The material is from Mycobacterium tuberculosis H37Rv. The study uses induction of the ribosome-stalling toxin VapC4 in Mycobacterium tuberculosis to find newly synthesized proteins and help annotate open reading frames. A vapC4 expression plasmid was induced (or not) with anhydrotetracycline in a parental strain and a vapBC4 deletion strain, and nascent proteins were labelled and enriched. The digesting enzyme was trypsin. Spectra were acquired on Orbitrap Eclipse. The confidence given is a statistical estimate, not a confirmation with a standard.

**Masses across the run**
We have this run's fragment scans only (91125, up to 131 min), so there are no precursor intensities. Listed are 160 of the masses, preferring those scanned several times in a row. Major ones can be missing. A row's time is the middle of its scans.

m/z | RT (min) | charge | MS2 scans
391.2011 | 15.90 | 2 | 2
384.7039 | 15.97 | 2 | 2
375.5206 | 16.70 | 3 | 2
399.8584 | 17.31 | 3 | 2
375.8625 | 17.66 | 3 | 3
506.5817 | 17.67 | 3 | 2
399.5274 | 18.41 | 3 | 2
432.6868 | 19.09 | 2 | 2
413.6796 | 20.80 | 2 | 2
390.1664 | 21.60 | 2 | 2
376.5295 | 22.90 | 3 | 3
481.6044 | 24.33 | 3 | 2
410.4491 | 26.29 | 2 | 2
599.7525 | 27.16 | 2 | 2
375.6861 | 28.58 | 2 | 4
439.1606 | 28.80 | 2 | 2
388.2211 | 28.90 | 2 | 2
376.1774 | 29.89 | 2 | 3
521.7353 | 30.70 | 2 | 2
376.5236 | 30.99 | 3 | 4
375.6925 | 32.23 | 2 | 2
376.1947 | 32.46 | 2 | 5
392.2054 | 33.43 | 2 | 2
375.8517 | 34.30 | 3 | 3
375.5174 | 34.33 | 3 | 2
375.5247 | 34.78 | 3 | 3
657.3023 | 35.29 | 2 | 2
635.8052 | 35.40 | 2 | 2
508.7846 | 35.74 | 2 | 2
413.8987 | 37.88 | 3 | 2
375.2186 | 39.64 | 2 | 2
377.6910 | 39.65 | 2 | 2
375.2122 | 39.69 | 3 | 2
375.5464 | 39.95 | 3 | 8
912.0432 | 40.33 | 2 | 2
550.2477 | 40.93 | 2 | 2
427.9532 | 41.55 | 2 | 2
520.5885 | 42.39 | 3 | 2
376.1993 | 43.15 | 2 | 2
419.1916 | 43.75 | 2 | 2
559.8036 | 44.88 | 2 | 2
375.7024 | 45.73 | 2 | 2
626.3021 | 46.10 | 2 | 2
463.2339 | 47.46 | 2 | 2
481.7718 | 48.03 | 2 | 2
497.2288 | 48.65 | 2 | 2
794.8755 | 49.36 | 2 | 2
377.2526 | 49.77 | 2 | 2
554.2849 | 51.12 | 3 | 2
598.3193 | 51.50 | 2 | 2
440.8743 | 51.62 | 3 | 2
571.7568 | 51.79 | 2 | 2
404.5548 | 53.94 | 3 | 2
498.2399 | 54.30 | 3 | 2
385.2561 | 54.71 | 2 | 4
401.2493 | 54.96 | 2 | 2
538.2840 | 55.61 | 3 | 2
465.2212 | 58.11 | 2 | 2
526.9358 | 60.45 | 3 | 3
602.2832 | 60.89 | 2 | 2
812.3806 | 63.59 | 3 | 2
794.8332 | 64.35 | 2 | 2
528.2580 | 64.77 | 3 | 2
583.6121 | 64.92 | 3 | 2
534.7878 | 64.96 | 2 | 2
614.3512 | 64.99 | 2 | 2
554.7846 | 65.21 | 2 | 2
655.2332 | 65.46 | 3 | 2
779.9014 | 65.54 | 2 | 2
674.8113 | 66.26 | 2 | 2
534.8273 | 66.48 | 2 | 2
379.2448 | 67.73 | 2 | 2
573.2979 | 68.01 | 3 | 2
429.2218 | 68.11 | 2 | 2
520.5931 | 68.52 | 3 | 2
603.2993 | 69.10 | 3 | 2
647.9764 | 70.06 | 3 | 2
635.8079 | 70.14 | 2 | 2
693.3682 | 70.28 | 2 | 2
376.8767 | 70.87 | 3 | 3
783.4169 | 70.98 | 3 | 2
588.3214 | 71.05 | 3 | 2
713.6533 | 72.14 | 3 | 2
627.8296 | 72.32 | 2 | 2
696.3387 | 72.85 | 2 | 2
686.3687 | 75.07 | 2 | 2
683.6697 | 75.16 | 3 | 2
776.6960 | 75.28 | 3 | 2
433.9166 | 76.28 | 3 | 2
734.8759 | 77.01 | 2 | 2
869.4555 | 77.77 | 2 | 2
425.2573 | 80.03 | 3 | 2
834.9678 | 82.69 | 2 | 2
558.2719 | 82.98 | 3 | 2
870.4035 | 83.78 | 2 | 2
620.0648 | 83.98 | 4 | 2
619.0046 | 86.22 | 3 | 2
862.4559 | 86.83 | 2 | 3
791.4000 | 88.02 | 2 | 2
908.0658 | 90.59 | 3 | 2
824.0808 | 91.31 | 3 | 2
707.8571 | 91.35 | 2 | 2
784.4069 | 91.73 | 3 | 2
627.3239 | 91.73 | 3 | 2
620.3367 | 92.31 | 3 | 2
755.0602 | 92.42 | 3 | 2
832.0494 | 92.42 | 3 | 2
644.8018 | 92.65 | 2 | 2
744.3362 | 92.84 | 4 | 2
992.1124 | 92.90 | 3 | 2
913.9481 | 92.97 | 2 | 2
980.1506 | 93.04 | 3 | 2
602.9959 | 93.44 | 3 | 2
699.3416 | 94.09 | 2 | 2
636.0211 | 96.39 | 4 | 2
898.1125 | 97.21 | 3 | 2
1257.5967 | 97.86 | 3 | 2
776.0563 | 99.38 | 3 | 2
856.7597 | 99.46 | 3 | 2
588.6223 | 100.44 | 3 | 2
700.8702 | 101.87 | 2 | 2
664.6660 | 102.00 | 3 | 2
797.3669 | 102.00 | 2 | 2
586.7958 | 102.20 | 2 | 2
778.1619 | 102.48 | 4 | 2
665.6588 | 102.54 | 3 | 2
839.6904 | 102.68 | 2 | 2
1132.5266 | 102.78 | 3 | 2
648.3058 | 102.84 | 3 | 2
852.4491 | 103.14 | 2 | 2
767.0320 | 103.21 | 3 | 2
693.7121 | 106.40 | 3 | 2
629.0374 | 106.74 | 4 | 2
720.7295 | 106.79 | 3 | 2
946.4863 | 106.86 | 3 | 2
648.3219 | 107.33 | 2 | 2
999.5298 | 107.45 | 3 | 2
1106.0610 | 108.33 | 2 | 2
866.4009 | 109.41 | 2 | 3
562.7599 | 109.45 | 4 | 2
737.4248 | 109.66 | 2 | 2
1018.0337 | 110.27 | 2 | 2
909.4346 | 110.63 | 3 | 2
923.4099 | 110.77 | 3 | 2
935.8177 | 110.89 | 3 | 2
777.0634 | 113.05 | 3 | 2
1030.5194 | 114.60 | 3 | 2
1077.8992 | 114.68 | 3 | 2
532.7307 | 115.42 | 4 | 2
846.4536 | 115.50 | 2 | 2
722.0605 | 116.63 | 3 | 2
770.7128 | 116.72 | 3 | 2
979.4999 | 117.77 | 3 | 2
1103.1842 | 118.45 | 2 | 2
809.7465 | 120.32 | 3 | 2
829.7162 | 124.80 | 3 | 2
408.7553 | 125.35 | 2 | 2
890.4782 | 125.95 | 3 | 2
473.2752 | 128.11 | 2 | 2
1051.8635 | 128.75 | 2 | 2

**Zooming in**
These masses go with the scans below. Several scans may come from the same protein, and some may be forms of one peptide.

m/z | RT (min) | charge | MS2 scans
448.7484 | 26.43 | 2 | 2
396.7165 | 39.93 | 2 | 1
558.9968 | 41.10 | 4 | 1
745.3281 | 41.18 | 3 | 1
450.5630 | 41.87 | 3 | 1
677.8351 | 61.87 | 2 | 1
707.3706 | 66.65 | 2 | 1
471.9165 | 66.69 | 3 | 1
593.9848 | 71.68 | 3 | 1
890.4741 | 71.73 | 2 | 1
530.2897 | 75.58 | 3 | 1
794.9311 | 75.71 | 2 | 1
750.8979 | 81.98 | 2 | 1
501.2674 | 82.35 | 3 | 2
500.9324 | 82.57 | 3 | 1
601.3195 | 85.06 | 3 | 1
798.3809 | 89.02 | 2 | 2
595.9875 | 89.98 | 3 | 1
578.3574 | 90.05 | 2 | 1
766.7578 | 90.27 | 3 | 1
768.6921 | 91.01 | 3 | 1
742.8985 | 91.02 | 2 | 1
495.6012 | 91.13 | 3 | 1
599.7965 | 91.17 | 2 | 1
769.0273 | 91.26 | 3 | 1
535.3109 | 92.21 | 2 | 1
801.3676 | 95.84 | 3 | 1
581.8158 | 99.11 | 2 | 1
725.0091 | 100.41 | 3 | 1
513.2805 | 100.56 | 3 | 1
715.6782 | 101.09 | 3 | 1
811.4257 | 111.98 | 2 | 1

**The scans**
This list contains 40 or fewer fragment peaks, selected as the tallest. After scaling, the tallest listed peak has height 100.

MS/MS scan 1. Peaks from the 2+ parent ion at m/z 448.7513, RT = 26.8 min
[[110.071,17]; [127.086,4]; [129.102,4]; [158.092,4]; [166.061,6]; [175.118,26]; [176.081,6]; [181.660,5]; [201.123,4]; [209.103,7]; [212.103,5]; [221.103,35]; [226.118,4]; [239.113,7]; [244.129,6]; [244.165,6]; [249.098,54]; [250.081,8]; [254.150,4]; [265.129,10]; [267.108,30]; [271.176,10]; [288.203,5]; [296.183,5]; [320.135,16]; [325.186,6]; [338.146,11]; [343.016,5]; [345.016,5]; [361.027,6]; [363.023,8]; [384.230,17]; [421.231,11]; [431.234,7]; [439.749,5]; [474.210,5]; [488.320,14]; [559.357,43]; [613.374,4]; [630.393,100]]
Top candidate: EHAATVLR
P(correct): 0.99
From: Phenolphthiocerol/phthiocerol polyketide synthase subunit E (ppsE, P9WQE1)
Marked peaks: 175.118 (y1+) | 288.203 (y2+) | 488.320 (y4+) | 559.357 (y5+) | 630.393 (y6+) | 384.230 (y7++) | 267.108 (b2+) | 338.146 (b3+) | 158.092 (y1-NH3+) | 271.176 (y2-NH3+) | 249.098 (b2-H2O+) | 320.135 (b3-H2O+) | 239.113 (a2+) | 439.749 (precursor-H2O++) | 201.123 (internal-TV) | 209.103 (internal-HA) | 226.118 (internal-AAT-H2O) | 244.129 (internal-AAT) | 110.071 (imm(H))

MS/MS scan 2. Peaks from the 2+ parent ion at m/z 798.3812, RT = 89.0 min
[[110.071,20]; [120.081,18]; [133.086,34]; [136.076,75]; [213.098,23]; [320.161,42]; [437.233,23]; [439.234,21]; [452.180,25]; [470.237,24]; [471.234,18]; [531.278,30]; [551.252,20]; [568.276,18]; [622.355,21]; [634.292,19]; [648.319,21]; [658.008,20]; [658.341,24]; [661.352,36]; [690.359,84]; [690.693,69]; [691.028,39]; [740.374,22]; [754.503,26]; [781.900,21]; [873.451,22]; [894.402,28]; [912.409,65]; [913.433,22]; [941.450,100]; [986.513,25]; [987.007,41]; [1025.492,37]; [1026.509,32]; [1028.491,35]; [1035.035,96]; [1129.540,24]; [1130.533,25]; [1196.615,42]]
Top candidate: VGYFTSPGSMVSAVGH
P(correct): 0.90
From: Phenolphthiocerol/phthiocerol polyketide synthase subunit E (ppsE, P9WQE1)
Marked peaks: 213.098 (y2+) | 470.237 (y5+) | 941.450 (y10+) | 471.234 (y10++) | 1028.491 (y11+) | 1129.540 (y12+) | 320.161 (b3+) | 568.276 (b5+) | 110.071 (imm(H)) | 120.081 (imm(F)) | 136.076 (imm(Y))

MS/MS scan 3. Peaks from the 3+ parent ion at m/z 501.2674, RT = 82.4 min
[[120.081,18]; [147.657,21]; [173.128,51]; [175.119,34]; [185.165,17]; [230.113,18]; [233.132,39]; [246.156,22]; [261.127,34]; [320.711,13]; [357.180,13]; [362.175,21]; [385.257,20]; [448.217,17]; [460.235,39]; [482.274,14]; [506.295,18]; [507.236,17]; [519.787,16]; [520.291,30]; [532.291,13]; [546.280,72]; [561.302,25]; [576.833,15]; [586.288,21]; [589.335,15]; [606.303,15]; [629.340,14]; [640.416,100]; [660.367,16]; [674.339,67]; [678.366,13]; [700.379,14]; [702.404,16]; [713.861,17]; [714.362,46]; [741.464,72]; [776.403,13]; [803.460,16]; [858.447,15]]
Top candidate: SIPENAIAVVGM(ox)AGR via the M+1 peak
P(correct): 0.70
Close rivals: another sequence or form (0.30)
From: Phenolphthiocerol/phthiocerol polyketide synthase subunit E (ppsE, P9WQE1), if the peptide is right
Marked peaks: 175.119 (y1+) | 507.236 (y5+) | 606.303 (y6+) | 776.403 (y8+) | 173.128 (a2+)

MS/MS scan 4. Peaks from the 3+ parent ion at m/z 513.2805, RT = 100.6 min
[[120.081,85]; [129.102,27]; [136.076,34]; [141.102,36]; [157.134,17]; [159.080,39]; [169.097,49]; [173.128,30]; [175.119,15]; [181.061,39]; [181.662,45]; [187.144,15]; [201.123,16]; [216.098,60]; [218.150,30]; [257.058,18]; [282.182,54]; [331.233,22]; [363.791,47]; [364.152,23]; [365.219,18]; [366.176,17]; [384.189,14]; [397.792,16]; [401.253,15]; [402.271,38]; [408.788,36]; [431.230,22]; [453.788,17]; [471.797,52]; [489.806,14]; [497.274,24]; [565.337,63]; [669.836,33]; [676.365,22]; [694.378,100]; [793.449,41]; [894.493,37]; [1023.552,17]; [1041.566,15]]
Top candidate: SQPALFTVEYALAK
P(correct): 0.99
From: Phenolphthiocerol/phthiocerol polyketide synthase subunit E (ppsE, P9WQE1)
Marked peaks: 218.150 (y2+) | 331.233 (y3+) | 402.271 (y4+) | 565.337 (y5+) | 694.378 (y6+) | 793.449 (y7+) | 894.493 (y8+) | 1041.566 (y9+) | 216.098 (b2+) | 384.189 (b4+) | 497.274 (b5+) | 129.102 (y1-H2O+) | 201.123 (y2-NH3+) | 676.365 (y6-H2O+) | 1023.552 (y9-H2O+) | 366.176 (b4-H2O+) | 141.102 (internal-PA-CO) | 169.097 (internal-PA) | 282.182 (internal-PAL) | 364.152 (internal-EYA) | 120.081 (imm(F)) | 136.076 (imm(Y))

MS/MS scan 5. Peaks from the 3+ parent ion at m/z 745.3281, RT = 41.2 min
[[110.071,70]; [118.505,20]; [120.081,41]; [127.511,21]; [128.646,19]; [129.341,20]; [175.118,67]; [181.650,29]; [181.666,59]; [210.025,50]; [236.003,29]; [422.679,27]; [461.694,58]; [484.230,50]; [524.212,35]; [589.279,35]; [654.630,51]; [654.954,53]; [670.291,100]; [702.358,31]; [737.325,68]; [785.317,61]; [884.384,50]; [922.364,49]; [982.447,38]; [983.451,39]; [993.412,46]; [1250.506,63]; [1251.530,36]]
Top candidate: AAEHDNVFVGEAAHDGEHGDR via the M+1 peak
P(correct): 0.99
From: Phenolphthiocerol/phthiocerol polyketide synthase subunit E (ppsE, P9WQE1)
Marked peaks: 175.118 (y1+) | 484.230 (y4+) | 670.291 (y6+) | 785.317 (y7+) | 922.364 (y8+) | 461.694 (y8++) | 993.412 (y9+) | 1250.506 (y12+) | 524.212 (b5+) | 737.325 (b7+) | 884.384 (b8+) | 983.451 (b9+) | 110.071 (imm(H)) | 120.081 (imm(F))

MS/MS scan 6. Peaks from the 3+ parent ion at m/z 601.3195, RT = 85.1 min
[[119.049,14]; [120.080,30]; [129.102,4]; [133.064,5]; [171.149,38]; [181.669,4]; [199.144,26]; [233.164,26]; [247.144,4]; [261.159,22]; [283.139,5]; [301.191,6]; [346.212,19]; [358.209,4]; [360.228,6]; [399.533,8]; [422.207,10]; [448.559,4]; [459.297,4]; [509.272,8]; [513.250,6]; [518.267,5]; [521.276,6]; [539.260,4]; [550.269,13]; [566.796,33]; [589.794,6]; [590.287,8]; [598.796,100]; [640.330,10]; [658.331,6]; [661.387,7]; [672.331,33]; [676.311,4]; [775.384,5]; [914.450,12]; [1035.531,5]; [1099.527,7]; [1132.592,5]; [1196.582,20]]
Top candidate: VVFLFPGQGAQHVGM(ox)AK
P(correct): 0.99
From: Phenolphthiocerol/phthiocerol polyketide synthase subunit E (ppsE, P9WQE1)
Marked peaks: 422.207 (y4+) | 521.276 (y5+) | 658.331 (y6+) | 914.450 (y9+) | 1099.527 (y11+) | 550.269 (y11++) | 1196.582 (y12+) | 598.796 (y12++) | 672.331 (y13++) | 199.144 (b2+) | 346.212 (b3+) | 459.297 (b4+) | 129.102 (y1-H2O+) | 358.209 (y4-CH4SO+) | 513.250 (y10-NH3++) | 1035.531 (y11-CH4SO+) | 518.267 (y11-CH4SO++) | 1132.592 (y12-CH4SO+) | 566.796 (y12-CH4SO++) | 590.287 (y12-NH3++) | 640.330 (y13-CH4SO++) | 171.149 (a2+) | 233.164 (internal-FL-CO) | 247.144 (internal-VF) | 261.159 (internal-FL) | 283.139 (internal-PGQ) | 360.228 (internal-VFL) | 539.260 (internal-PGQGAQ) | 120.080 (imm(F))

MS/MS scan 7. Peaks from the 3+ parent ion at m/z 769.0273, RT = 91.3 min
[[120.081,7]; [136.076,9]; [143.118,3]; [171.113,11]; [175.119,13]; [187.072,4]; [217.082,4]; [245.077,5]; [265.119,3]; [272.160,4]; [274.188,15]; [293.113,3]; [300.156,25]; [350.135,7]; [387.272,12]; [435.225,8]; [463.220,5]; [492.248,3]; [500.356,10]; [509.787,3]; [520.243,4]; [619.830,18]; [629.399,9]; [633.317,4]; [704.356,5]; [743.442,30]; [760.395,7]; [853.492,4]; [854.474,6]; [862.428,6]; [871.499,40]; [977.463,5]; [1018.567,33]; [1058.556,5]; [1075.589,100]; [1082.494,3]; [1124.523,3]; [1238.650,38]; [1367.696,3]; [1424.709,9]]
Top candidate: DETGIDLHAEVFDGTATDLER via the M+1 peak
P(correct): 0.90
From: Phenolphthiocerol/phthiocerol polyketide synthase subunit E (ppsE, P9WQE1)
Marked peaks: 175.119 (y1+) | 633.317 (y5+) | 704.356 (y6+) | 862.428 (y8+) | 977.463 (y9+) | 1124.523 (y10+) | 245.077 (b2+) | 217.082 (a2+) | 120.081 (imm(F))

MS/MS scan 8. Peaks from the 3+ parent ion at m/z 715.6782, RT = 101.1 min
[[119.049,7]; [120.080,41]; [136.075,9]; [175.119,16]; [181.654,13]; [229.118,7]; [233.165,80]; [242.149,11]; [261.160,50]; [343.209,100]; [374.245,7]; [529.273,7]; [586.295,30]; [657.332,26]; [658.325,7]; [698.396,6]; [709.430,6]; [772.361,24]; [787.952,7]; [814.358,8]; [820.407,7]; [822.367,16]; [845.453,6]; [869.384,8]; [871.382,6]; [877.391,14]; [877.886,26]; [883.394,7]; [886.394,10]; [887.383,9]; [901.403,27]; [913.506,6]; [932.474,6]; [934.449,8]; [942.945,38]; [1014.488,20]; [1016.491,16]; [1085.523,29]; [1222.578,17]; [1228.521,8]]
Top candidate: LFLQC(cam)AW(kyn)HALEDAGADPAR
P(correct): 0.85
Close rivals: another sequence or form (0.15)
From: Phenolphthiocerol/phthiocerol polyketide synthase subunit E (ppsE, P9WQE1)
Marked peaks: 175.119 (y1+) | 343.209 (y3+) | 529.273 (y5+) | 586.295 (y6+) | 657.332 (y7+) | 772.361 (y8+) | 901.403 (y9+) | 1014.488 (y10+) | 1085.523 (y11+) | 1222.578 (y12+) | 822.367 (y15++) | 886.394 (y16++) | 942.945 (y17++) | 261.160 (b2+) | 374.245 (b3+) | 883.394 (y9-H2O+) | 877.391 (y16-H2O++) | 877.886 (y16-NH3++) | 233.165 (a2+) | 242.149 (internal-LQ) | 120.080 (imm(F))

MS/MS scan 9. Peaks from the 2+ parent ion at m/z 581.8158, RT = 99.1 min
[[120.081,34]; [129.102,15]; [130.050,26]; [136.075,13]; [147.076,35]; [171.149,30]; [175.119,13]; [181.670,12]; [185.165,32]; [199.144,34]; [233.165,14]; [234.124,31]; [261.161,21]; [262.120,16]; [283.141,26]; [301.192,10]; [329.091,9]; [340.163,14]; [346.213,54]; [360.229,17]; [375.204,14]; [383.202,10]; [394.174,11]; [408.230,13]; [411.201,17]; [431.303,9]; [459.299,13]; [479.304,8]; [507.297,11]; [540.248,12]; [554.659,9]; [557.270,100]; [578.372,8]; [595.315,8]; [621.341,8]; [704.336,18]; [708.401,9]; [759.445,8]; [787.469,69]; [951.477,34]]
Against scan 6, the neutral mass is about 639.32 Da lighter. Shared peaks include scan 6's b2+, b3+ and b4+. Shifted by that mass: that scan's y12+ to 557.270 (y6+ here).
Top candidate: VVFLFPGQGAQ
P(correct): 0.99
From: Phenolphthiocerol/phthiocerol polyketide synthase subunit E (ppsE, P9WQE1)
Marked peaks: 147.076 (y1+) | 557.270 (y6+) | 704.336 (y7+) | 199.144 (b2+) | 346.213 (b3+) | 459.299 (b4+) | 130.050 (y1-NH3+) | 171.149 (a2+) | 431.303 (a4+) | 233.165 (internal-FL-CO) | 261.161 (internal-FL) | 283.141 (internal-PGQ) | 340.163 (internal-PGQG) | 360.229 (internal-VFL) | 408.230 (internal-FLF) | 411.201 (internal-PGQGA) | 507.297 (internal-VFLF) | 120.081 (imm(F))

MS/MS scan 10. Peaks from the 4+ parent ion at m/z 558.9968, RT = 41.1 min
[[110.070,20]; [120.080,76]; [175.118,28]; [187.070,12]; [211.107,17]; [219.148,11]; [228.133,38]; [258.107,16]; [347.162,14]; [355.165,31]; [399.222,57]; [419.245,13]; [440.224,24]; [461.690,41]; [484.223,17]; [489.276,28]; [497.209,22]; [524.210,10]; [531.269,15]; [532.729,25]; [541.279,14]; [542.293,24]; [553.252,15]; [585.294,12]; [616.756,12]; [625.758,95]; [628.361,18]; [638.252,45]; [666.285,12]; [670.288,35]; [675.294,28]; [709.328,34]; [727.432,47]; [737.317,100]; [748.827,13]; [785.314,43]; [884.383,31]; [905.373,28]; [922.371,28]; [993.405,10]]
Top candidate: AAEHDNVFVGEAAHDGEHGDR
P(correct): 0.99
From: Phenolphthiocerol/phthiocerol polyketide synthase subunit E (ppsE, P9WQE1)
Marked peaks: 175.118 (y1+) | 347.162 (y3+) | 484.223 (y4+) | 670.288 (y6+) | 785.314 (y7+) | 922.371 (y8+) | 461.690 (y8++) | 993.405 (y9+) | 497.209 (y9++) | 532.729 (y10++) | 625.758 (y12++) | 675.294 (y13++) | 748.827 (y14++) | 524.210 (b5+) | 638.252 (b6+) | 737.317 (b7+) | 884.383 (b8+) | 616.756 (y12-H2O++) | 666.285 (y13-H2O++) | 709.328 (a7+) | 187.070 (internal-GE) | 258.107 (internal-GEA) | 110.070 (imm(H)) | 120.080 (imm(F))

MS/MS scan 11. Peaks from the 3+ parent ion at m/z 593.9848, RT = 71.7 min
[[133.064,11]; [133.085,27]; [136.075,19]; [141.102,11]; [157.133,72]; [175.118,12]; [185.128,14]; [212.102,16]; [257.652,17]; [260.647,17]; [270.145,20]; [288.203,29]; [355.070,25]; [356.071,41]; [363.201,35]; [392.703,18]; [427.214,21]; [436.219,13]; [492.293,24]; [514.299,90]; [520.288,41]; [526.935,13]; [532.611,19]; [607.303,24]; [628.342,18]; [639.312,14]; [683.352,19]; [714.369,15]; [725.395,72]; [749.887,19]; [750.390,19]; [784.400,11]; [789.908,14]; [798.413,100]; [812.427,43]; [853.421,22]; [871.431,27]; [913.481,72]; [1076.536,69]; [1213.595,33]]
Top candidate: ALPATLHYTSPNPELR
P(correct): 0.99
From: Phenolphthiocerol/phthiocerol polyketide synthase subunit E (ppsE, P9WQE1)
Marked peaks: 175.118 (y1+) | 288.203 (y2+) | 514.299 (y4+) | 257.652 (y4++) | 628.342 (y5+) | 725.395 (y6+) | 363.201 (y6++) | 812.427 (y7+) | 913.481 (y8+) | 1076.536 (y9+) | 1213.595 (y10+) | 607.303 (y10++) | 714.369 (y12++) | 749.887 (y13++) | 798.413 (y14++) | 532.611 (y14+++) | 185.128 (b2+) | 157.133 (a2+) | 212.102 (internal-PN) | 270.145 (internal-PAT) | 520.288 (internal-PATLH) | 683.352 (internal-PATLHY) | 136.075 (imm(Y)) | 750.390 (y13++ isotope)

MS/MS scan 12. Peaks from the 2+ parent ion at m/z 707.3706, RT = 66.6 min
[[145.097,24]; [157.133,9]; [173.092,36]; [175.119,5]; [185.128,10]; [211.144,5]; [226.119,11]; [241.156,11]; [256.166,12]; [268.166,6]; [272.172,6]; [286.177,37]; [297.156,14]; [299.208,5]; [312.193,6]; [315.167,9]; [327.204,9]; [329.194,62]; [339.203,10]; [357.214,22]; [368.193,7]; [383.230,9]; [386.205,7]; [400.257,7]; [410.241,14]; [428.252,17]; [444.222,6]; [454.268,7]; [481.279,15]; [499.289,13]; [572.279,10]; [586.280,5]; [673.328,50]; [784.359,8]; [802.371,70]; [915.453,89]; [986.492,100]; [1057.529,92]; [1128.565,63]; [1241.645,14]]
Top candidate: TALAAALETQDGPR
P(correct): 0.99
From: Phenolphthiocerol/phthiocerol polyketide synthase subunit E (ppsE, P9WQE1)
Marked peaks: 175.119 (y1+) | 272.172 (y2+) | 329.194 (y3+) | 444.222 (y4+) | 572.279 (y5+) | 673.328 (y6+) | 802.371 (y7+) | 915.453 (y8+) | 986.492 (y9+) | 1057.529 (y10+) | 1128.565 (y11+) | 1241.645 (y12+) | 173.092 (b2+) | 286.177 (b3+) | 357.214 (b4+) | 428.252 (b5+) | 499.289 (b6+) | 784.359 (y7-H2O+) | 268.166 (b3-H2O+) | 339.203 (b4-H2O+) | 410.241 (b5-H2O+) | 481.279 (b6-H2O+) | 145.097 (a2+) | 400.257 (a5+) | 157.133 (internal-AL-CO) | 185.128 (internal-AL) | 256.166 (internal-ALA) | 327.204 (internal-ALAA)

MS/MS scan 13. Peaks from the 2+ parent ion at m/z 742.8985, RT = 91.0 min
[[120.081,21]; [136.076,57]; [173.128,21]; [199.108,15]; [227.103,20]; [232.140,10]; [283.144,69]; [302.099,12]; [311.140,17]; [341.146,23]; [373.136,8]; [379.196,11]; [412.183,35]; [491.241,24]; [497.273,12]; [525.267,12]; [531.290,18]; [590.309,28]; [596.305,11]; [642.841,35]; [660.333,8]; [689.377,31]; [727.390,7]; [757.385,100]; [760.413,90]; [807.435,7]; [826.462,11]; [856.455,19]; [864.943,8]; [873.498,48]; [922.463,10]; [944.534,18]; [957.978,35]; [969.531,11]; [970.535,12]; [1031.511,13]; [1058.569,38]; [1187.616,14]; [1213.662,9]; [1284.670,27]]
Top candidate: SIPENAIAVVGMAGR
P(correct): 0.99
From: Phenolphthiocerol/phthiocerol polyketide synthase subunit E (ppsE, P9WQE1)
Marked peaks: 232.140 (y2+) | 491.241 (y5+) | 590.309 (y6+) | 689.377 (y7+) | 760.413 (y8+) | 873.498 (y9+) | 944.534 (y10+) | 1058.569 (y11+) | 1187.616 (y12+) | 1284.670 (y13+) | 642.841 (y13++) | 173.128 (a2+) | 199.108 (internal-PE-CO) | 227.103 (internal-PE) | 341.146 (internal-PEN) | 412.183 (internal-PENA) | 525.267 (internal-PENAI) | 596.305 (internal-PENAIA)
Likely also present: YFADDALSEDKLVPEGIEGR (3+), giving 311.140 (b2+) | 531.290 (y5+) | 660.333 (y6+) | 757.385 (y7+) | 856.455 (y8+) | 969.531 (y9+)

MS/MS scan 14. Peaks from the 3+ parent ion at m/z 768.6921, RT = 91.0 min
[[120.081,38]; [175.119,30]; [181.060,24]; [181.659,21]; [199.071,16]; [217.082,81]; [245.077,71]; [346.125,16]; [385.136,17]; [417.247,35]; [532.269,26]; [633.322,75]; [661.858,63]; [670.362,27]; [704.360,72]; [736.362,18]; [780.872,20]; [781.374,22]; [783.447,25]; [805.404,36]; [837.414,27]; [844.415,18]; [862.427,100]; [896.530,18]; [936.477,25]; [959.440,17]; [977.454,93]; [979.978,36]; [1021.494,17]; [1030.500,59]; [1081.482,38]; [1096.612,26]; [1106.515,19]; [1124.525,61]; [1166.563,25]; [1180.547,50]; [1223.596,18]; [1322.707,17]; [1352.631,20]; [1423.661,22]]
Top candidate: DETGIDLHAEVFDGTATDLER
P(correct): 0.99
From: Phenolphthiocerol/phthiocerol polyketide synthase subunit E (ppsE, P9WQE1)
Marked peaks: 175.119 (y1+) | 417.247 (y3+) | 532.269 (y4+) | 633.322 (y5+) | 704.360 (y6+) | 805.404 (y7+) | 862.427 (y8+) | 977.454 (y9+) | 1124.525 (y10+) | 1223.596 (y11+) | 1352.631 (y12+) | 1423.661 (y13+) | 780.872 (y14++) | 837.414 (y15++) | 979.978 (y18++) | 1030.500 (y19++) | 245.077 (b2+) | 346.125 (b3+) | 1081.482 (b10+) | 1180.547 (b11+) | 844.415 (y8-H2O+) | 959.440 (y9-H2O+) | 1106.515 (y10-H2O+) | 1021.494 (y19-H2O++) | 385.136 (b4-H2O+) | 217.082 (a2+) | 120.081 (imm(F)) | 781.374 (y14++ isotope)
Likely also present: VNPEAELLTAVSHR (2+), giving 670.362 (y6+) | 783.447 (y7+) | 896.530 (y8+) | 1096.612 (y10+) | 1322.707 (y12+)

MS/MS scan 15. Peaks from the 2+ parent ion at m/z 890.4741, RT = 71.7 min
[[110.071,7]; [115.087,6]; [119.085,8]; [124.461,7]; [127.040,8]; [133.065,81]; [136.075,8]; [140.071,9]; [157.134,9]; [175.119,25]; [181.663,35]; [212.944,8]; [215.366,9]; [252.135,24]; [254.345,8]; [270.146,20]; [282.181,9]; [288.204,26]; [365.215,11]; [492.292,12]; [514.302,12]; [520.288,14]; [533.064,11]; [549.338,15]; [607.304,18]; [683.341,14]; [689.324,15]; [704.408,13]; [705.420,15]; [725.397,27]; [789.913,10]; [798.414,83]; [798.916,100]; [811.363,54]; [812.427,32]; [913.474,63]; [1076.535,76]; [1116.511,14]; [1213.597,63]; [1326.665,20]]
The same neutral mass as scan 11, at another charge and at about the same time. The peaks in common include scan 11's y4+, y6+, y7+, y8+, y9+, y10+, y10++ and y14++.
Top candidate: ALPATLHYTSPNPELR
P(correct): 0.99
From: Phenolphthiocerol/phthiocerol polyketide synthase subunit E (ppsE, P9WQE1)
Marked peaks: 175.119 (y1+) | 288.204 (y2+) | 514.302 (y4+) | 725.397 (y6+) | 812.427 (y7+) | 913.474 (y8+) | 1076.535 (y9+) | 1213.597 (y10+) | 607.304 (y10++) | 798.414 (y14++) | 282.181 (b3+) | 704.408 (b7+) | 549.338 (b6-H2O+) | 157.134 (a2+) | 252.135 (internal-PAT-H2O) | 270.146 (internal-PAT) | 520.288 (internal-PATLH) | 110.071 (imm(H)) | 136.075 (imm(Y)) | 798.916 (y14++ isotope)

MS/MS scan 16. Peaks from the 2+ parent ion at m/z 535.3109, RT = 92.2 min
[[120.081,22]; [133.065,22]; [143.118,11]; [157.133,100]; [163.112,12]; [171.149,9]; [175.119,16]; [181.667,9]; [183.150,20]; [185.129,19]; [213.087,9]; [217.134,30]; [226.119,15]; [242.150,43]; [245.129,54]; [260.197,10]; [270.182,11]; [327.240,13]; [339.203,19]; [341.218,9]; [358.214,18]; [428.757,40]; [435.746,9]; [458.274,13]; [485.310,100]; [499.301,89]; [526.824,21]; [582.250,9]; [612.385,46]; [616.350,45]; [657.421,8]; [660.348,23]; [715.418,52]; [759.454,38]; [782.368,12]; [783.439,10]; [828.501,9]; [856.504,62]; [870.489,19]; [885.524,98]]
Top candidate: GGVPFLPLNR
P(correct): 0.99
From: Trehalose-binding lipoprotein LpqY (lpqY, P9WGU9)
Marked peaks: 175.119 (y1+) | 499.301 (y4+) | 612.385 (y5+) | 759.454 (y6+) | 856.504 (y7+) | 428.757 (y7++) | 358.214 (internal-PFL) | 120.081 (imm(F))
Likely also present: AIGLVMPQLK (2+), giving 185.129 (b2+) | 242.150 (b3+) | 260.197 (y2+) | 485.310 (y4+) | 616.350 (y5+) | 715.418 (y6+) | 828.501 (y7+) | 885.524 (y8+)

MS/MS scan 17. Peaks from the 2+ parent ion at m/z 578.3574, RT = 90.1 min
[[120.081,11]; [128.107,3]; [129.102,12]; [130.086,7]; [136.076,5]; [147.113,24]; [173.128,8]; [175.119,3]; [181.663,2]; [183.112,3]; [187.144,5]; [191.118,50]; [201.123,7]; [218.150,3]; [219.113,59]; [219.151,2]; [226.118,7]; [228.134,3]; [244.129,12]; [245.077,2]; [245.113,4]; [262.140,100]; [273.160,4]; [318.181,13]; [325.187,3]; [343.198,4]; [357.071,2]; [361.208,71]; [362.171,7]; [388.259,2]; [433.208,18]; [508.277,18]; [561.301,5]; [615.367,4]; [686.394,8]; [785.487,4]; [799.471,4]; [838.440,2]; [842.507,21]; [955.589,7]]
Top candidate: VTIGGLNLAVAK
P(correct): 0.99
From: Trehalose-binding lipoprotein LpqY (lpqY, P9WGU9)
Marked peaks: 147.113 (y1+) | 218.150 (y2+) | 388.259 (y4+) | 785.487 (y8+) | 842.507 (y9+) | 955.589 (y10+) | 201.123 (b2+) | 129.102 (y1-H2O+) | 130.086 (y1-NH3+) | 183.112 (b2-H2O+) | 173.128 (a2+)

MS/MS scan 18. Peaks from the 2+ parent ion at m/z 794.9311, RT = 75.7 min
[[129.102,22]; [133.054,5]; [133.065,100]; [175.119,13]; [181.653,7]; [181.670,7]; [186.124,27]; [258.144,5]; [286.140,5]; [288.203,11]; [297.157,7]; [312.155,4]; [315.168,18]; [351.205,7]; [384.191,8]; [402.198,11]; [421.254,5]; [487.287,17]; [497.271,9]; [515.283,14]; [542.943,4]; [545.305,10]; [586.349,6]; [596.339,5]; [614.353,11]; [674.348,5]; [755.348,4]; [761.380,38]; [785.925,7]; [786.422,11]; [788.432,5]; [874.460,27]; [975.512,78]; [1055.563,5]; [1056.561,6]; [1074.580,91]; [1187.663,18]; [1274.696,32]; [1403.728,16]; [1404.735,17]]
Top candidate: GKESIVTLSEQELR
P(correct): 0.99
From: Phenolphthiocerol/phthiocerol polyketide synthase subunit E (ppsE, P9WQE1)
Marked peaks: 175.119 (y1+) | 288.203 (y2+) | 545.305 (y4+) | 674.348 (y5+) | 761.380 (y6+) | 874.460 (y7+) | 975.512 (y8+) | 1074.580 (y9+) | 1187.663 (y10+) | 1274.696 (y11+) | 1403.728 (y12+) | 186.124 (b2+) | 315.168 (b3+) | 402.198 (b4+) | 515.283 (b5+) | 614.353 (b6+) | 1056.561 (y9-H2O+) | 297.157 (b3-H2O+) | 384.191 (b4-H2O+) | 497.271 (b5-H2O+) | 596.339 (b6-H2O+) | 487.287 (a5+) | 785.925 (precursor-H2O++) | 786.422 (precursor-NH3++) | 258.144 (internal-KE) | 1404.735 (y12+ isotope)

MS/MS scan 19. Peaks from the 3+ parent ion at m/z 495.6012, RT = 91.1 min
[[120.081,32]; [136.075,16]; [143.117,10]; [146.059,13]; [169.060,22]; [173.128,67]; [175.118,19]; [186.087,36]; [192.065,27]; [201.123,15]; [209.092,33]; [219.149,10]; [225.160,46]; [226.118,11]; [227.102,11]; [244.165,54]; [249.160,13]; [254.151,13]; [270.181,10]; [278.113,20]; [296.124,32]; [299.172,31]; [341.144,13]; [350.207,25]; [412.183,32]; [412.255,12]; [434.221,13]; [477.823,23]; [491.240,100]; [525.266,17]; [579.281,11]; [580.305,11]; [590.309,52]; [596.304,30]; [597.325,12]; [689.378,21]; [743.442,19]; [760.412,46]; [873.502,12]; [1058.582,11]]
The same neutral mass as scan 13, at another charge and at about the same time. Shared peaks include that scan's y5+, y6+, y7+, y8+, y9+ and y11+.
Top candidate: SIPENAIAVVGMAGR
P(correct): 0.99
From: Phenolphthiocerol/phthiocerol polyketide synthase subunit E (ppsE, P9WQE1)
Marked peaks: 175.118 (y1+) | 434.221 (y4+) | 491.240 (y5+) | 590.309 (y6+) | 689.378 (y7+) | 760.412 (y8+) | 873.502 (y9+) | 1058.582 (y11+) | 201.123 (b2+) | 173.128 (a2+) | 270.181 (a3+) | 299.172 (internal-NAI) | 341.144 (internal-PEN) | 412.183 (internal-PENA) | 525.266 (internal-PENAI) | 596.304 (internal-PENAIA)

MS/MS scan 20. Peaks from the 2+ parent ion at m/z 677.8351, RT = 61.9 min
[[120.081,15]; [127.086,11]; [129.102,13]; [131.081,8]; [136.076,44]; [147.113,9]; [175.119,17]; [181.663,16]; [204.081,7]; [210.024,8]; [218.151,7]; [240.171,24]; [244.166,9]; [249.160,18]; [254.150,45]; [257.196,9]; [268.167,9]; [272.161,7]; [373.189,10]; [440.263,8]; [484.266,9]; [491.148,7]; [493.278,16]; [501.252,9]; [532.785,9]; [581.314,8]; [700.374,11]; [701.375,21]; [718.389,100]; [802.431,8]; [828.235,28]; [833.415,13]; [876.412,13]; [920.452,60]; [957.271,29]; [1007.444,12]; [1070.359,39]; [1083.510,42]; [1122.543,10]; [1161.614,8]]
Top candidate: ASLYSDPQFQAK
P(correct): 0.99
From: Trehalose-binding lipoprotein LpqY (lpqY, P9WGU9)
Marked peaks: 147.113 (y1+) | 218.151 (y2+) | 493.278 (y4+) | 718.389 (y6+) | 833.415 (y7+) | 920.452 (y8+) | 1083.510 (y9+) | 272.161 (b3+) | 129.102 (y1-H2O+) | 254.150 (b3-H2O+) | 131.081 (a2+) | 244.166 (a3+) | 373.189 (internal-PQF) | 120.081 (imm(F)) | 136.076 (imm(Y))

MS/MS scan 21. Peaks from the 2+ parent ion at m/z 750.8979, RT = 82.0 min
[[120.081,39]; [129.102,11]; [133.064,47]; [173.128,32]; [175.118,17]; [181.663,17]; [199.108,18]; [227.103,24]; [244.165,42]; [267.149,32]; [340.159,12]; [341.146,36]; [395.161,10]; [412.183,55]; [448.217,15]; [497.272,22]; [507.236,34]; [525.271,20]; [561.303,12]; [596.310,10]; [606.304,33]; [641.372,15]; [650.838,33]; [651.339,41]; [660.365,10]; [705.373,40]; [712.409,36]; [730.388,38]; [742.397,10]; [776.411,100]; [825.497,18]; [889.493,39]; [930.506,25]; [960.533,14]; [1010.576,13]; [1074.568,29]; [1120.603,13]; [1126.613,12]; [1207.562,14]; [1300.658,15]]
Against scan 13, this peptide measures about 16.00 Da heavier. Moved by the same mass: scan 13's y5+ to 507.236, y6+ to 606.304, y7+ to 705.373, y8+ to 776.411, y9+ to 889.493.
Top candidate: SIPENAIAVVGM(ox)AGR
P(correct): 0.99
From: Phenolphthiocerol/phthiocerol polyketide synthase subunit E (ppsE, P9WQE1)
Marked peaks: 175.118 (y1+) | 507.236 (y5+) | 606.304 (y6+) | 705.373 (y7+) | 776.411 (y8+) | 889.493 (y9+) | 960.533 (y10+) | 1074.568 (y11+) | 1300.658 (y13+) | 650.838 (y13++) | 641.372 (y7-CH4SO+) | 712.409 (y8-CH4SO+) | 825.497 (y9-CH4SO+) | 1010.576 (y11-CH4SO+) | 173.128 (a2+) | 341.146 (internal-PEN) | 412.183 (internal-PENA) | 525.271 (internal-PENAI) | 651.339 (y13++ isotope)

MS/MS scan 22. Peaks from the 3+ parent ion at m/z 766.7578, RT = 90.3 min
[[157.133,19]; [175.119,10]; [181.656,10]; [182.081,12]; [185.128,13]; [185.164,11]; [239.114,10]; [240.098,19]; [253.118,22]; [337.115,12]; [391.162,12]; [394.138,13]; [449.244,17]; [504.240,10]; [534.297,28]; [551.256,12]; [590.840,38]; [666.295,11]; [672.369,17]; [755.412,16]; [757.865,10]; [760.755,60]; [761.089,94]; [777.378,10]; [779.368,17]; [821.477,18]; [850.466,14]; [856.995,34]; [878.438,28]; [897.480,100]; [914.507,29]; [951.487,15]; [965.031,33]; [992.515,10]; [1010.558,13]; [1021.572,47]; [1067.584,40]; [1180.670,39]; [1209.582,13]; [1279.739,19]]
Top candidate: QQLTDAAVRPATPVYQALSIR
P(correct): 0.90
From: Trehalose-binding lipoprotein LpqY (lpqY, P9WGU9)
Marked peaks: 175.119 (y1+) | 821.477 (y15++) | 856.995 (y16++) | 914.507 (y17++) | 965.031 (y18++) | 1021.572 (y19++) | 239.114 (b2-H2O+) | 240.098 (b2-NH3+) | 760.755 (precursor-H2O+++) | 157.133 (internal-AL-CO) | 185.128 (internal-AL) | 672.369 (internal-PVYQAL) | 761.089 (precursor-H2O+++ isotope)

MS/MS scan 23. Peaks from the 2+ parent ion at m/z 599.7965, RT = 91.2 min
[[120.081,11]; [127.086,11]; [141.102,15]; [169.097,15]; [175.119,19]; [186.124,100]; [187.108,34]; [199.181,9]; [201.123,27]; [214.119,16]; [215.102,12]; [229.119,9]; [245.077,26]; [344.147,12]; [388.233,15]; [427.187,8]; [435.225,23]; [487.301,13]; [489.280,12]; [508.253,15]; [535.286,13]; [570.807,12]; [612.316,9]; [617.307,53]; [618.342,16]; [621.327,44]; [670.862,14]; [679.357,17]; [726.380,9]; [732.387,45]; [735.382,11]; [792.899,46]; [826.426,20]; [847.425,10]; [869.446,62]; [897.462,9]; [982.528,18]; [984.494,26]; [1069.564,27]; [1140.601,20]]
Top candidate: DVSAFW(kyn)SNLR
P(correct): 0.90
From: Phenolphthiocerol/phthiocerol polyketide synthase subunit E (ppsE, P9WQE1)
Marked peaks: 175.119 (y1+) | 489.280 (y4+) | 679.357 (y5+) | 826.426 (y6+) | 897.462 (y7+) | 984.494 (y8+) | 215.102 (b2+) | 187.108 (a2+) | 120.081 (imm(F))

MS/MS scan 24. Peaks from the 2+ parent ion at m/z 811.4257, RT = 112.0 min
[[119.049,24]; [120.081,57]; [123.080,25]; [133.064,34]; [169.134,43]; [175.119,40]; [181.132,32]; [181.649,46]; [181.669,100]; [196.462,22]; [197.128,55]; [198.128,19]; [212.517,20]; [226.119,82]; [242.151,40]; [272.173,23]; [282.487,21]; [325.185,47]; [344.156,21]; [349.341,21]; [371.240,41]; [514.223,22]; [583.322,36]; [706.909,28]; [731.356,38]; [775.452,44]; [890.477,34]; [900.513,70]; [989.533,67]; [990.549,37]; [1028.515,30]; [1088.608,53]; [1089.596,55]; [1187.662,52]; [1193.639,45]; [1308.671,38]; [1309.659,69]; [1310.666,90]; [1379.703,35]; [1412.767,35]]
Top candidate: AGIADGFVDALFTAPR via the M+1 peak
P(correct): 0.99
From: ATP-binding protein (Rv0597c, I6WYU2)
Marked peaks: 175.119 (y1+) | 272.173 (y2+) | 775.452 (y7+) | 890.477 (y8+) | 989.533 (y9+) | 1193.639 (y11+) | 1308.671 (y12+) | 1379.703 (y13+) | 242.151 (b3+) | 120.081 (imm(F))

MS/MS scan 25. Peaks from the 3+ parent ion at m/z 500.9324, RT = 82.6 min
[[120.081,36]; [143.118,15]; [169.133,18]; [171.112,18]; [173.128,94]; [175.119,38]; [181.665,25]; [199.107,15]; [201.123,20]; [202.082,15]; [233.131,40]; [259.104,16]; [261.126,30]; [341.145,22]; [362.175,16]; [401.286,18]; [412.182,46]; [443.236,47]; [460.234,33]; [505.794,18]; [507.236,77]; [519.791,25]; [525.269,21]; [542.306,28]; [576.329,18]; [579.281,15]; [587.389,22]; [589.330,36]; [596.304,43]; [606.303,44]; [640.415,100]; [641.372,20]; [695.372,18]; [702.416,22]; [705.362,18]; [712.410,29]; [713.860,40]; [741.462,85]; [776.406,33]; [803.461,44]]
The same neutral mass as scan 21, in a different charge state. Recurring here: that scan's y1+, y5+, y6+, y7+ and y8+.
Top candidate: SIPENAIAVVGM(ox)AGR
P(correct): 0.90
From: Phenolphthiocerol/phthiocerol polyketide synthase subunit E (ppsE, P9WQE1)
Marked peaks: 175.119 (y1+) | 507.236 (y5+) | 606.303 (y6+) | 705.362 (y7+) | 776.406 (y8+) | 201.123 (b2+) | 443.236 (y5-CH4SO+) | 542.306 (y6-CH4SO+) | 641.372 (y7-CH4SO+) | 712.410 (y8-CH4SO+) | 173.128 (a2+) | 341.145 (internal-PEN) | 412.182 (internal-PENA) | 525.269 (internal-PENAI) | 596.304 (internal-PENAIA)
Likely also present: M(ox)ITPAALLR (2+), giving 261.126 (b2+) | 362.175 (b3+) | 401.286 (y3+) | 640.415 (y6+) | 741.462 (y7+)

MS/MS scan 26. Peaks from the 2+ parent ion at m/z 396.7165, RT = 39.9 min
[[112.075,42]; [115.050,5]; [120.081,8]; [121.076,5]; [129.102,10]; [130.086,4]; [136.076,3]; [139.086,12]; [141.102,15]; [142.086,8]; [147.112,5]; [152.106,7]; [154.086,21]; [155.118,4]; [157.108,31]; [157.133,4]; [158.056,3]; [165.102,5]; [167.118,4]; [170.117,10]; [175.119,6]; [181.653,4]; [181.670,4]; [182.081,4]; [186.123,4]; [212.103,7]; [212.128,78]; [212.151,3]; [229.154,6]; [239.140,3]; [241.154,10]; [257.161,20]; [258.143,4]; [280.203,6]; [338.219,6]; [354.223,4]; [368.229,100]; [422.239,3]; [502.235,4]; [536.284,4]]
Top candidate: LAFEQGK
P(correct): 0.60
Close rivals: another sequence or form (0.40)
From: Trehalose-binding lipoprotein LpqY (lpqY, P9WGU9), if the peptide is right
Marked peaks: 147.112 (y1+) | 129.102 (y1-H2O+) | 130.086 (y1-NH3+) | 186.123 (y2-H2O+) | 167.118 (b2-H2O+) | 157.133 (a2+) | 120.081 (imm(F))

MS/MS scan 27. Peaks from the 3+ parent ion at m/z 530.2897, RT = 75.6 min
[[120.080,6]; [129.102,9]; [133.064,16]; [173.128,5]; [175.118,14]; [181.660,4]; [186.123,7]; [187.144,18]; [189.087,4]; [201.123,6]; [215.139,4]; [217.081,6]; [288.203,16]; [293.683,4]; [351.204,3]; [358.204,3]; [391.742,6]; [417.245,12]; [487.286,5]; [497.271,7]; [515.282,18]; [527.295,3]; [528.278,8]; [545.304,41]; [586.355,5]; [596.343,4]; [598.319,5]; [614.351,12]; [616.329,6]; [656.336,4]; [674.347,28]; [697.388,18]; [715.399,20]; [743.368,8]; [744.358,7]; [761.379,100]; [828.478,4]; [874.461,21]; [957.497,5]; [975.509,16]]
The same neutral mass as scan 18, in a different charge state and at about the same time. The peaks in common include that scan's b6+, y1+, y2+, y4+, y5+, y6+, y7+ and y8+.
Top candidate: GKESIVTLSEQELR
P(correct): 0.99
From: Phenolphthiocerol/phthiocerol polyketide synthase subunit E (ppsE, P9WQE1)
Marked peaks: 175.118 (y1+) | 288.203 (y2+) | 417.245 (y3+) | 545.304 (y4+) | 674.347 (y5+) | 761.379 (y6+) | 874.461 (y7+) | 975.509 (y8+) | 186.123 (b2+) | 515.282 (b5+) | 614.351 (b6+) | 715.399 (b7+) | 358.204 (b7++) | 828.478 (b8+) | 527.295 (y4-H2O+) | 528.278 (y4-NH3+) | 656.336 (y5-H2O+) | 743.368 (y6-H2O+) | 744.358 (y6-NH3+) | 957.497 (y8-H2O+) | 497.271 (b5-H2O+) | 596.343 (b6-H2O+) | 697.388 (b7-H2O+) | 487.286 (a5+) | 586.355 (a6+) | 173.128 (internal-SI-CO) | 187.144 (internal-TL-CO) | 189.087 (internal-ES-CO) | 201.123 (internal-SI) | 215.139 (internal-TL) | 217.081 (internal-ES)

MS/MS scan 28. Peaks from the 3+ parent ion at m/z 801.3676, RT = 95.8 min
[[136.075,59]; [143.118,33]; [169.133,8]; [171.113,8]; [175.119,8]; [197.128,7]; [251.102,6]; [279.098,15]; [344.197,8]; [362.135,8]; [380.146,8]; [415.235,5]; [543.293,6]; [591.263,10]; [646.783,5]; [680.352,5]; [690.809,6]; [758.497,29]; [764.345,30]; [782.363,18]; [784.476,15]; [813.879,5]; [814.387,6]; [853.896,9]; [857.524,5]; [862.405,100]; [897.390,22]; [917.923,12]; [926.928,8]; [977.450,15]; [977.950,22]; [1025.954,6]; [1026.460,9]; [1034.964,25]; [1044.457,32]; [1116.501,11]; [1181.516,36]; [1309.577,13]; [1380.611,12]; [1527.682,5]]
Top candidate: GLYDTEPVFAQHFDTC(cam)AAGFR
P(correct): 0.99
From: Phenolphthiocerol/phthiocerol polyketide synthase subunit E (ppsE, P9WQE1)
Marked peaks: 175.119 (y1+) | 782.363 (y7+) | 897.390 (y8+) | 1044.457 (y9+) | 1181.516 (y10+) | 591.263 (y10++) | 1309.577 (y11+) | 1380.611 (y12+) | 690.809 (y12++) | 1527.682 (y13+) | 764.345 (y13++) | 813.879 (y14++) | 862.405 (y15++) | 926.928 (y16++) | 977.450 (y17++) | 1034.964 (y18++) | 1116.501 (y19++) | 171.113 (b2+) | 646.783 (y11-NH3++) | 853.896 (y15-NH3++) | 917.923 (y16-H2O++) | 1025.954 (y18-H2O++) | 143.118 (a2+) | 169.133 (internal-PV-CO) | 197.128 (internal-PV) | 251.102 (internal-YD-CO) | 279.098 (internal-YD) | 344.197 (internal-PVF) | 362.135 (internal-YDT-H2O) | 380.146 (internal-YDT) | 415.235 (internal-PVFA) | 543.293 (internal-PVFAQ) | 680.352 (internal-PVFAQH) | 136.075 (imm(Y)) | 814.387 (y14++ isotope) | 977.950 (y17++ isotope) | 1026.460 (y18-H2O++ isotope)

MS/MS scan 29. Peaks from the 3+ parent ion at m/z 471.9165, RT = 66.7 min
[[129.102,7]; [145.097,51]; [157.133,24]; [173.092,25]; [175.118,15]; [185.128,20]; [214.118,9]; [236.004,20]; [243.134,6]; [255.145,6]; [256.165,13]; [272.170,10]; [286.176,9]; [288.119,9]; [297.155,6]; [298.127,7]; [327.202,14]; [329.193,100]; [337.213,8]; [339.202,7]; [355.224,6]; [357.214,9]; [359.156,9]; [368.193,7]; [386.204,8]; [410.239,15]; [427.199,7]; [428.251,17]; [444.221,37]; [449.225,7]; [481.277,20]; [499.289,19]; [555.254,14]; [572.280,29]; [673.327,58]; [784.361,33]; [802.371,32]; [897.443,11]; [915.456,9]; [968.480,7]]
The same neutral mass as scan 12, in a different charge state and at about the same time. Recurring here: that scan's y1+, y2+, y3+, y4+, y5+, y6+, y7+ and y8+.
Top candidate: TALAAALETQDGPR
P(correct): 0.99
From: Phenolphthiocerol/phthiocerol polyketide synthase subunit E (ppsE, P9WQE1)
Marked peaks: 175.118 (y1+) | 272.170 (y2+) | 329.193 (y3+) | 444.221 (y4+) | 572.280 (y5+) | 673.327 (y6+) | 802.371 (y7+) | 915.456 (y8+) | 173.092 (b2+) | 286.176 (b3+) | 357.214 (b4+) | 428.251 (b5+) | 499.289 (b6+) | 255.145 (y2-NH3+) | 427.199 (y4-NH3+) | 555.254 (y5-NH3+) | 784.361 (y7-H2O+) | 897.443 (y8-H2O+) | 449.225 (y8-H2O++) | 968.480 (y9-H2O+) | 339.202 (b4-H2O+) | 410.239 (b5-H2O+) | 481.277 (b6-H2O+) | 145.097 (a2+) | 157.133 (internal-AL-CO) | 185.128 (internal-AL) | 214.118 (internal-AAA) | 243.134 (internal-LE) | 256.165 (internal-ALA) | 327.202 (internal-ALAA) | 359.156 (internal-ETQ)

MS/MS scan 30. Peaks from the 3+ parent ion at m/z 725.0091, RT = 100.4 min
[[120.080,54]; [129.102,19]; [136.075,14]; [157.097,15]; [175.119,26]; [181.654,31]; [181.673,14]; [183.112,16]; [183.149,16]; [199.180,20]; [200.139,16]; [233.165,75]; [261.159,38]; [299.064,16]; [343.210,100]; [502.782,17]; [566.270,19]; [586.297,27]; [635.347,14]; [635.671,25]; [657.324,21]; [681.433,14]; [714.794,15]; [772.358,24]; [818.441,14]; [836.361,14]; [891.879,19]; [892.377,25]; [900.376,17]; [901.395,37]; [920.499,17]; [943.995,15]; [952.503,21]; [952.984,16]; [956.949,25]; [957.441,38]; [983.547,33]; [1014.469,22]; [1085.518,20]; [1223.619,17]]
Against scan 8, this peptide measures about 27.99 Da heavier. Recurring here: scan 8's y1+, y3+, y6+, y7+, y8+, y9+, y10+ and y11+. Shifted by that mass, divided by the ion's charge: scan 8's y15++ to 836.361, y16++ to 900.376, y17++ to 956.949.
Top candidate: LFLQC(cam)AW(diox)HALEDAGADPAR
P(correct): 0.85
Close rivals: another sequence or form (0.15)
From: Phenolphthiocerol/phthiocerol polyketide synthase subunit E (ppsE, P9WQE1)
Marked peaks: 175.119 (y1+) | 343.210 (y3+) | 586.297 (y6+) | 657.324 (y7+) | 772.358 (y8+) | 901.395 (y9+) | 1014.469 (y10+) | 1085.518 (y11+) | 836.361 (y15++) | 900.376 (y16++) | 956.949 (y17++) | 261.159 (b2+) | 891.879 (y16-NH3++) | 233.165 (a2+) | 120.080 (imm(F)) | 892.377 (y16-NH3++ isotope)

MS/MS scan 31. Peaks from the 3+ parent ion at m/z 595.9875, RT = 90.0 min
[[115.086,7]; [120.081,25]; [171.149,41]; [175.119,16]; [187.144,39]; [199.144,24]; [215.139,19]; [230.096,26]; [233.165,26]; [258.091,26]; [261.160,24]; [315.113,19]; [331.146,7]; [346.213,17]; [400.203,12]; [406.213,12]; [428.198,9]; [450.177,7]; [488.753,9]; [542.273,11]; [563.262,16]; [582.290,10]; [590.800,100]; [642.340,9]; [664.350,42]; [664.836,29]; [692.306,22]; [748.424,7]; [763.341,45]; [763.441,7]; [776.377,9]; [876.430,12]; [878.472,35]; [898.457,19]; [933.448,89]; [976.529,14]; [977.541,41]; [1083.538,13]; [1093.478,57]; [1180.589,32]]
Against scan 6, the neutral mass is about 16.00 Da lighter. Shared peaks include that scan's b2+ and b3+. Moved by the same mass, divided by the ion's charge: that scan's y4+ to 406.213, y6+ to 642.340, y9+ to 898.457, y11+ to 1083.538, y11++ to 542.273.
Top candidate: VVFLFPGQGAQHVGMAK
P(correct): 0.90
From: Phenolphthiocerol/phthiocerol polyketide synthase subunit E (ppsE, P9WQE1)
Marked peaks: 406.213 (y4+) | 642.340 (y6+) | 898.457 (y9+) | 1083.538 (y11+) | 542.273 (y11++) | 1180.589 (y12+) | 590.800 (y12++) | 199.144 (b2+) | 346.213 (b3+) | 582.290 (y12-NH3++) | 171.149 (a2+) | 120.081 (imm(F))

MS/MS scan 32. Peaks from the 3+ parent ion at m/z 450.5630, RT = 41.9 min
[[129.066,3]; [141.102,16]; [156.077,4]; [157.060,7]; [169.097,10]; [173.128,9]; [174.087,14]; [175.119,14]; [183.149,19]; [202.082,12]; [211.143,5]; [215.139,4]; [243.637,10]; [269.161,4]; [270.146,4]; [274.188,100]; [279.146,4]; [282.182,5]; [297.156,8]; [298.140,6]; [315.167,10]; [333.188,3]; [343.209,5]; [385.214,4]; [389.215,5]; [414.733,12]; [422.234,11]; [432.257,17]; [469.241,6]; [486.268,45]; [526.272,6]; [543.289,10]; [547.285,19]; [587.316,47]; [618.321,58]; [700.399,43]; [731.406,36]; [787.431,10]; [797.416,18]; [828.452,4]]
Top candidate: HNVTMAAVVHDR
P(correct): 0.50
Close rivals: MSVELTQEVSAR (0.05); another sequence or form (0.45)
From: Phenolphthiocerol/phthiocerol polyketide synthase subunit E (ppsE, P9WQE1), if the peptide is right
Marked peaks, assuming the first: 175.119 (y1+) | 526.272 (y4+)
Likely also present: APIADVTGR (2+), giving 169.097 (b2+) | 282.182 (b3+) | 333.188 (y3+) | 432.257 (y4+) | 547.285 (y5+) | 618.321 (y6+) | 731.406 (y7+) | 828.452 (y8+)

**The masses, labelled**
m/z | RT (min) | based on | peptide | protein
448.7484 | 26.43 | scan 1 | EHAATVLR | ppsE
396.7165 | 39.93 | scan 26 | LAFEQGK (uncertain) | lpqY, if the peptide is right
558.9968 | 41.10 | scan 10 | AAEHDNVFVGEAAHDGEHGDR | ppsE
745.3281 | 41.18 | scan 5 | AAEHDNVFVGEAAHDGEHGDR via the M+1 peak | ppsE
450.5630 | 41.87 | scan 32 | HNVTMAAVVHDR (uncertain) | ppsE, if the peptide is right
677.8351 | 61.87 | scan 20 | ASLYSDPQFQAK | lpqY
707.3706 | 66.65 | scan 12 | TALAAALETQDGPR | ppsE
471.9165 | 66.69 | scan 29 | TALAAALETQDGPR | ppsE
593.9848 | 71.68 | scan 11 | ALPATLHYTSPNPELR | ppsE
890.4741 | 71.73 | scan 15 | ALPATLHYTSPNPELR | ppsE
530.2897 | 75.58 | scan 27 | GKESIVTLSEQELR | ppsE
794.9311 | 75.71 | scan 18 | GKESIVTLSEQELR | ppsE
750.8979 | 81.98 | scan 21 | SIPENAIAVVGM(ox)AGR | ppsE
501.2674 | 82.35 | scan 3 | SIPENAIAVVGM(ox)AGR via the M+1 peak (uncertain) | ppsE, if the peptide is right
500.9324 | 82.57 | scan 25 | SIPENAIAVVGM(ox)AGR | ppsE
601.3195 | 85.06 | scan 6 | VVFLFPGQGAQHVGM(ox)AK | ppsE
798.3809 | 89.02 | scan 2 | VGYFTSPGSMVSAVGH | ppsE
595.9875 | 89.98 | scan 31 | VVFLFPGQGAQHVGMAK | ppsE
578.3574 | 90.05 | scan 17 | VTIGGLNLAVAK | lpqY
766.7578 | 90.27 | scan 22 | QQLTDAAVRPATPVYQALSIR | lpqY
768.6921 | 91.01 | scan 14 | DETGIDLHAEVFDGTATDLER | ppsE
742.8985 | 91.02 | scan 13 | SIPENAIAVVGMAGR | ppsE
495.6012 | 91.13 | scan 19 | SIPENAIAVVGMAGR | ppsE
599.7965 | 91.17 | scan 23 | DVSAFW(kyn)SNLR | ppsE
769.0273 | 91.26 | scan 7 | DETGIDLHAEVFDGTATDLER via the M+1 peak | ppsE
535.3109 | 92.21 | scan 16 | GGVPFLPLNR | lpqY
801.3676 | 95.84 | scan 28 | GLYDTEPVFAQHFDTC(cam)AAGFR | ppsE
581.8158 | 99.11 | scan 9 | VVFLFPGQGAQ | ppsE
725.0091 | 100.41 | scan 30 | LFLQC(cam)AW(diox)HALEDAGADPAR | ppsE
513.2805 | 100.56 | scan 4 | SQPALFTVEYALAK | ppsE
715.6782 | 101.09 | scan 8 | LFLQC(cam)AW(kyn)HALEDAGADPAR | ppsE
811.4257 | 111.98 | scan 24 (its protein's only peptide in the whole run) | AGIADGFVDALFTAPR via the M+1 peak | ATP-binding protein (I6WYU2) (rests on one peptide)

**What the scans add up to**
- Scans 1, 2, 4, 5, 6, 7, 8, 9, 10, 11, 12, 13, 14, 15, 18, 19, 21, 23, 25, 27, 28, 29, 30 and 31: 14 peptides of Phenolphthiocerol/phthiocerol polyketide synthase subunit E (ppsE, P9WQE1). These scans cover residues 2-16, 22-31, 33-46, 94-112, 219-234, 382-397, 473-486, 512-540, 550-608 and 612-625 of its 1488 residues. Scans 3 and 32 may belong here too.
- Scans 16, 17, 20 and 22: 4 peptides of Trehalose-binding lipoprotein LpqY (lpqY, P9WGU9). These scans cover residues 290-299, 347-358, 393-404 and 413-433 of its 468 residues. Scan 26 may belong here too.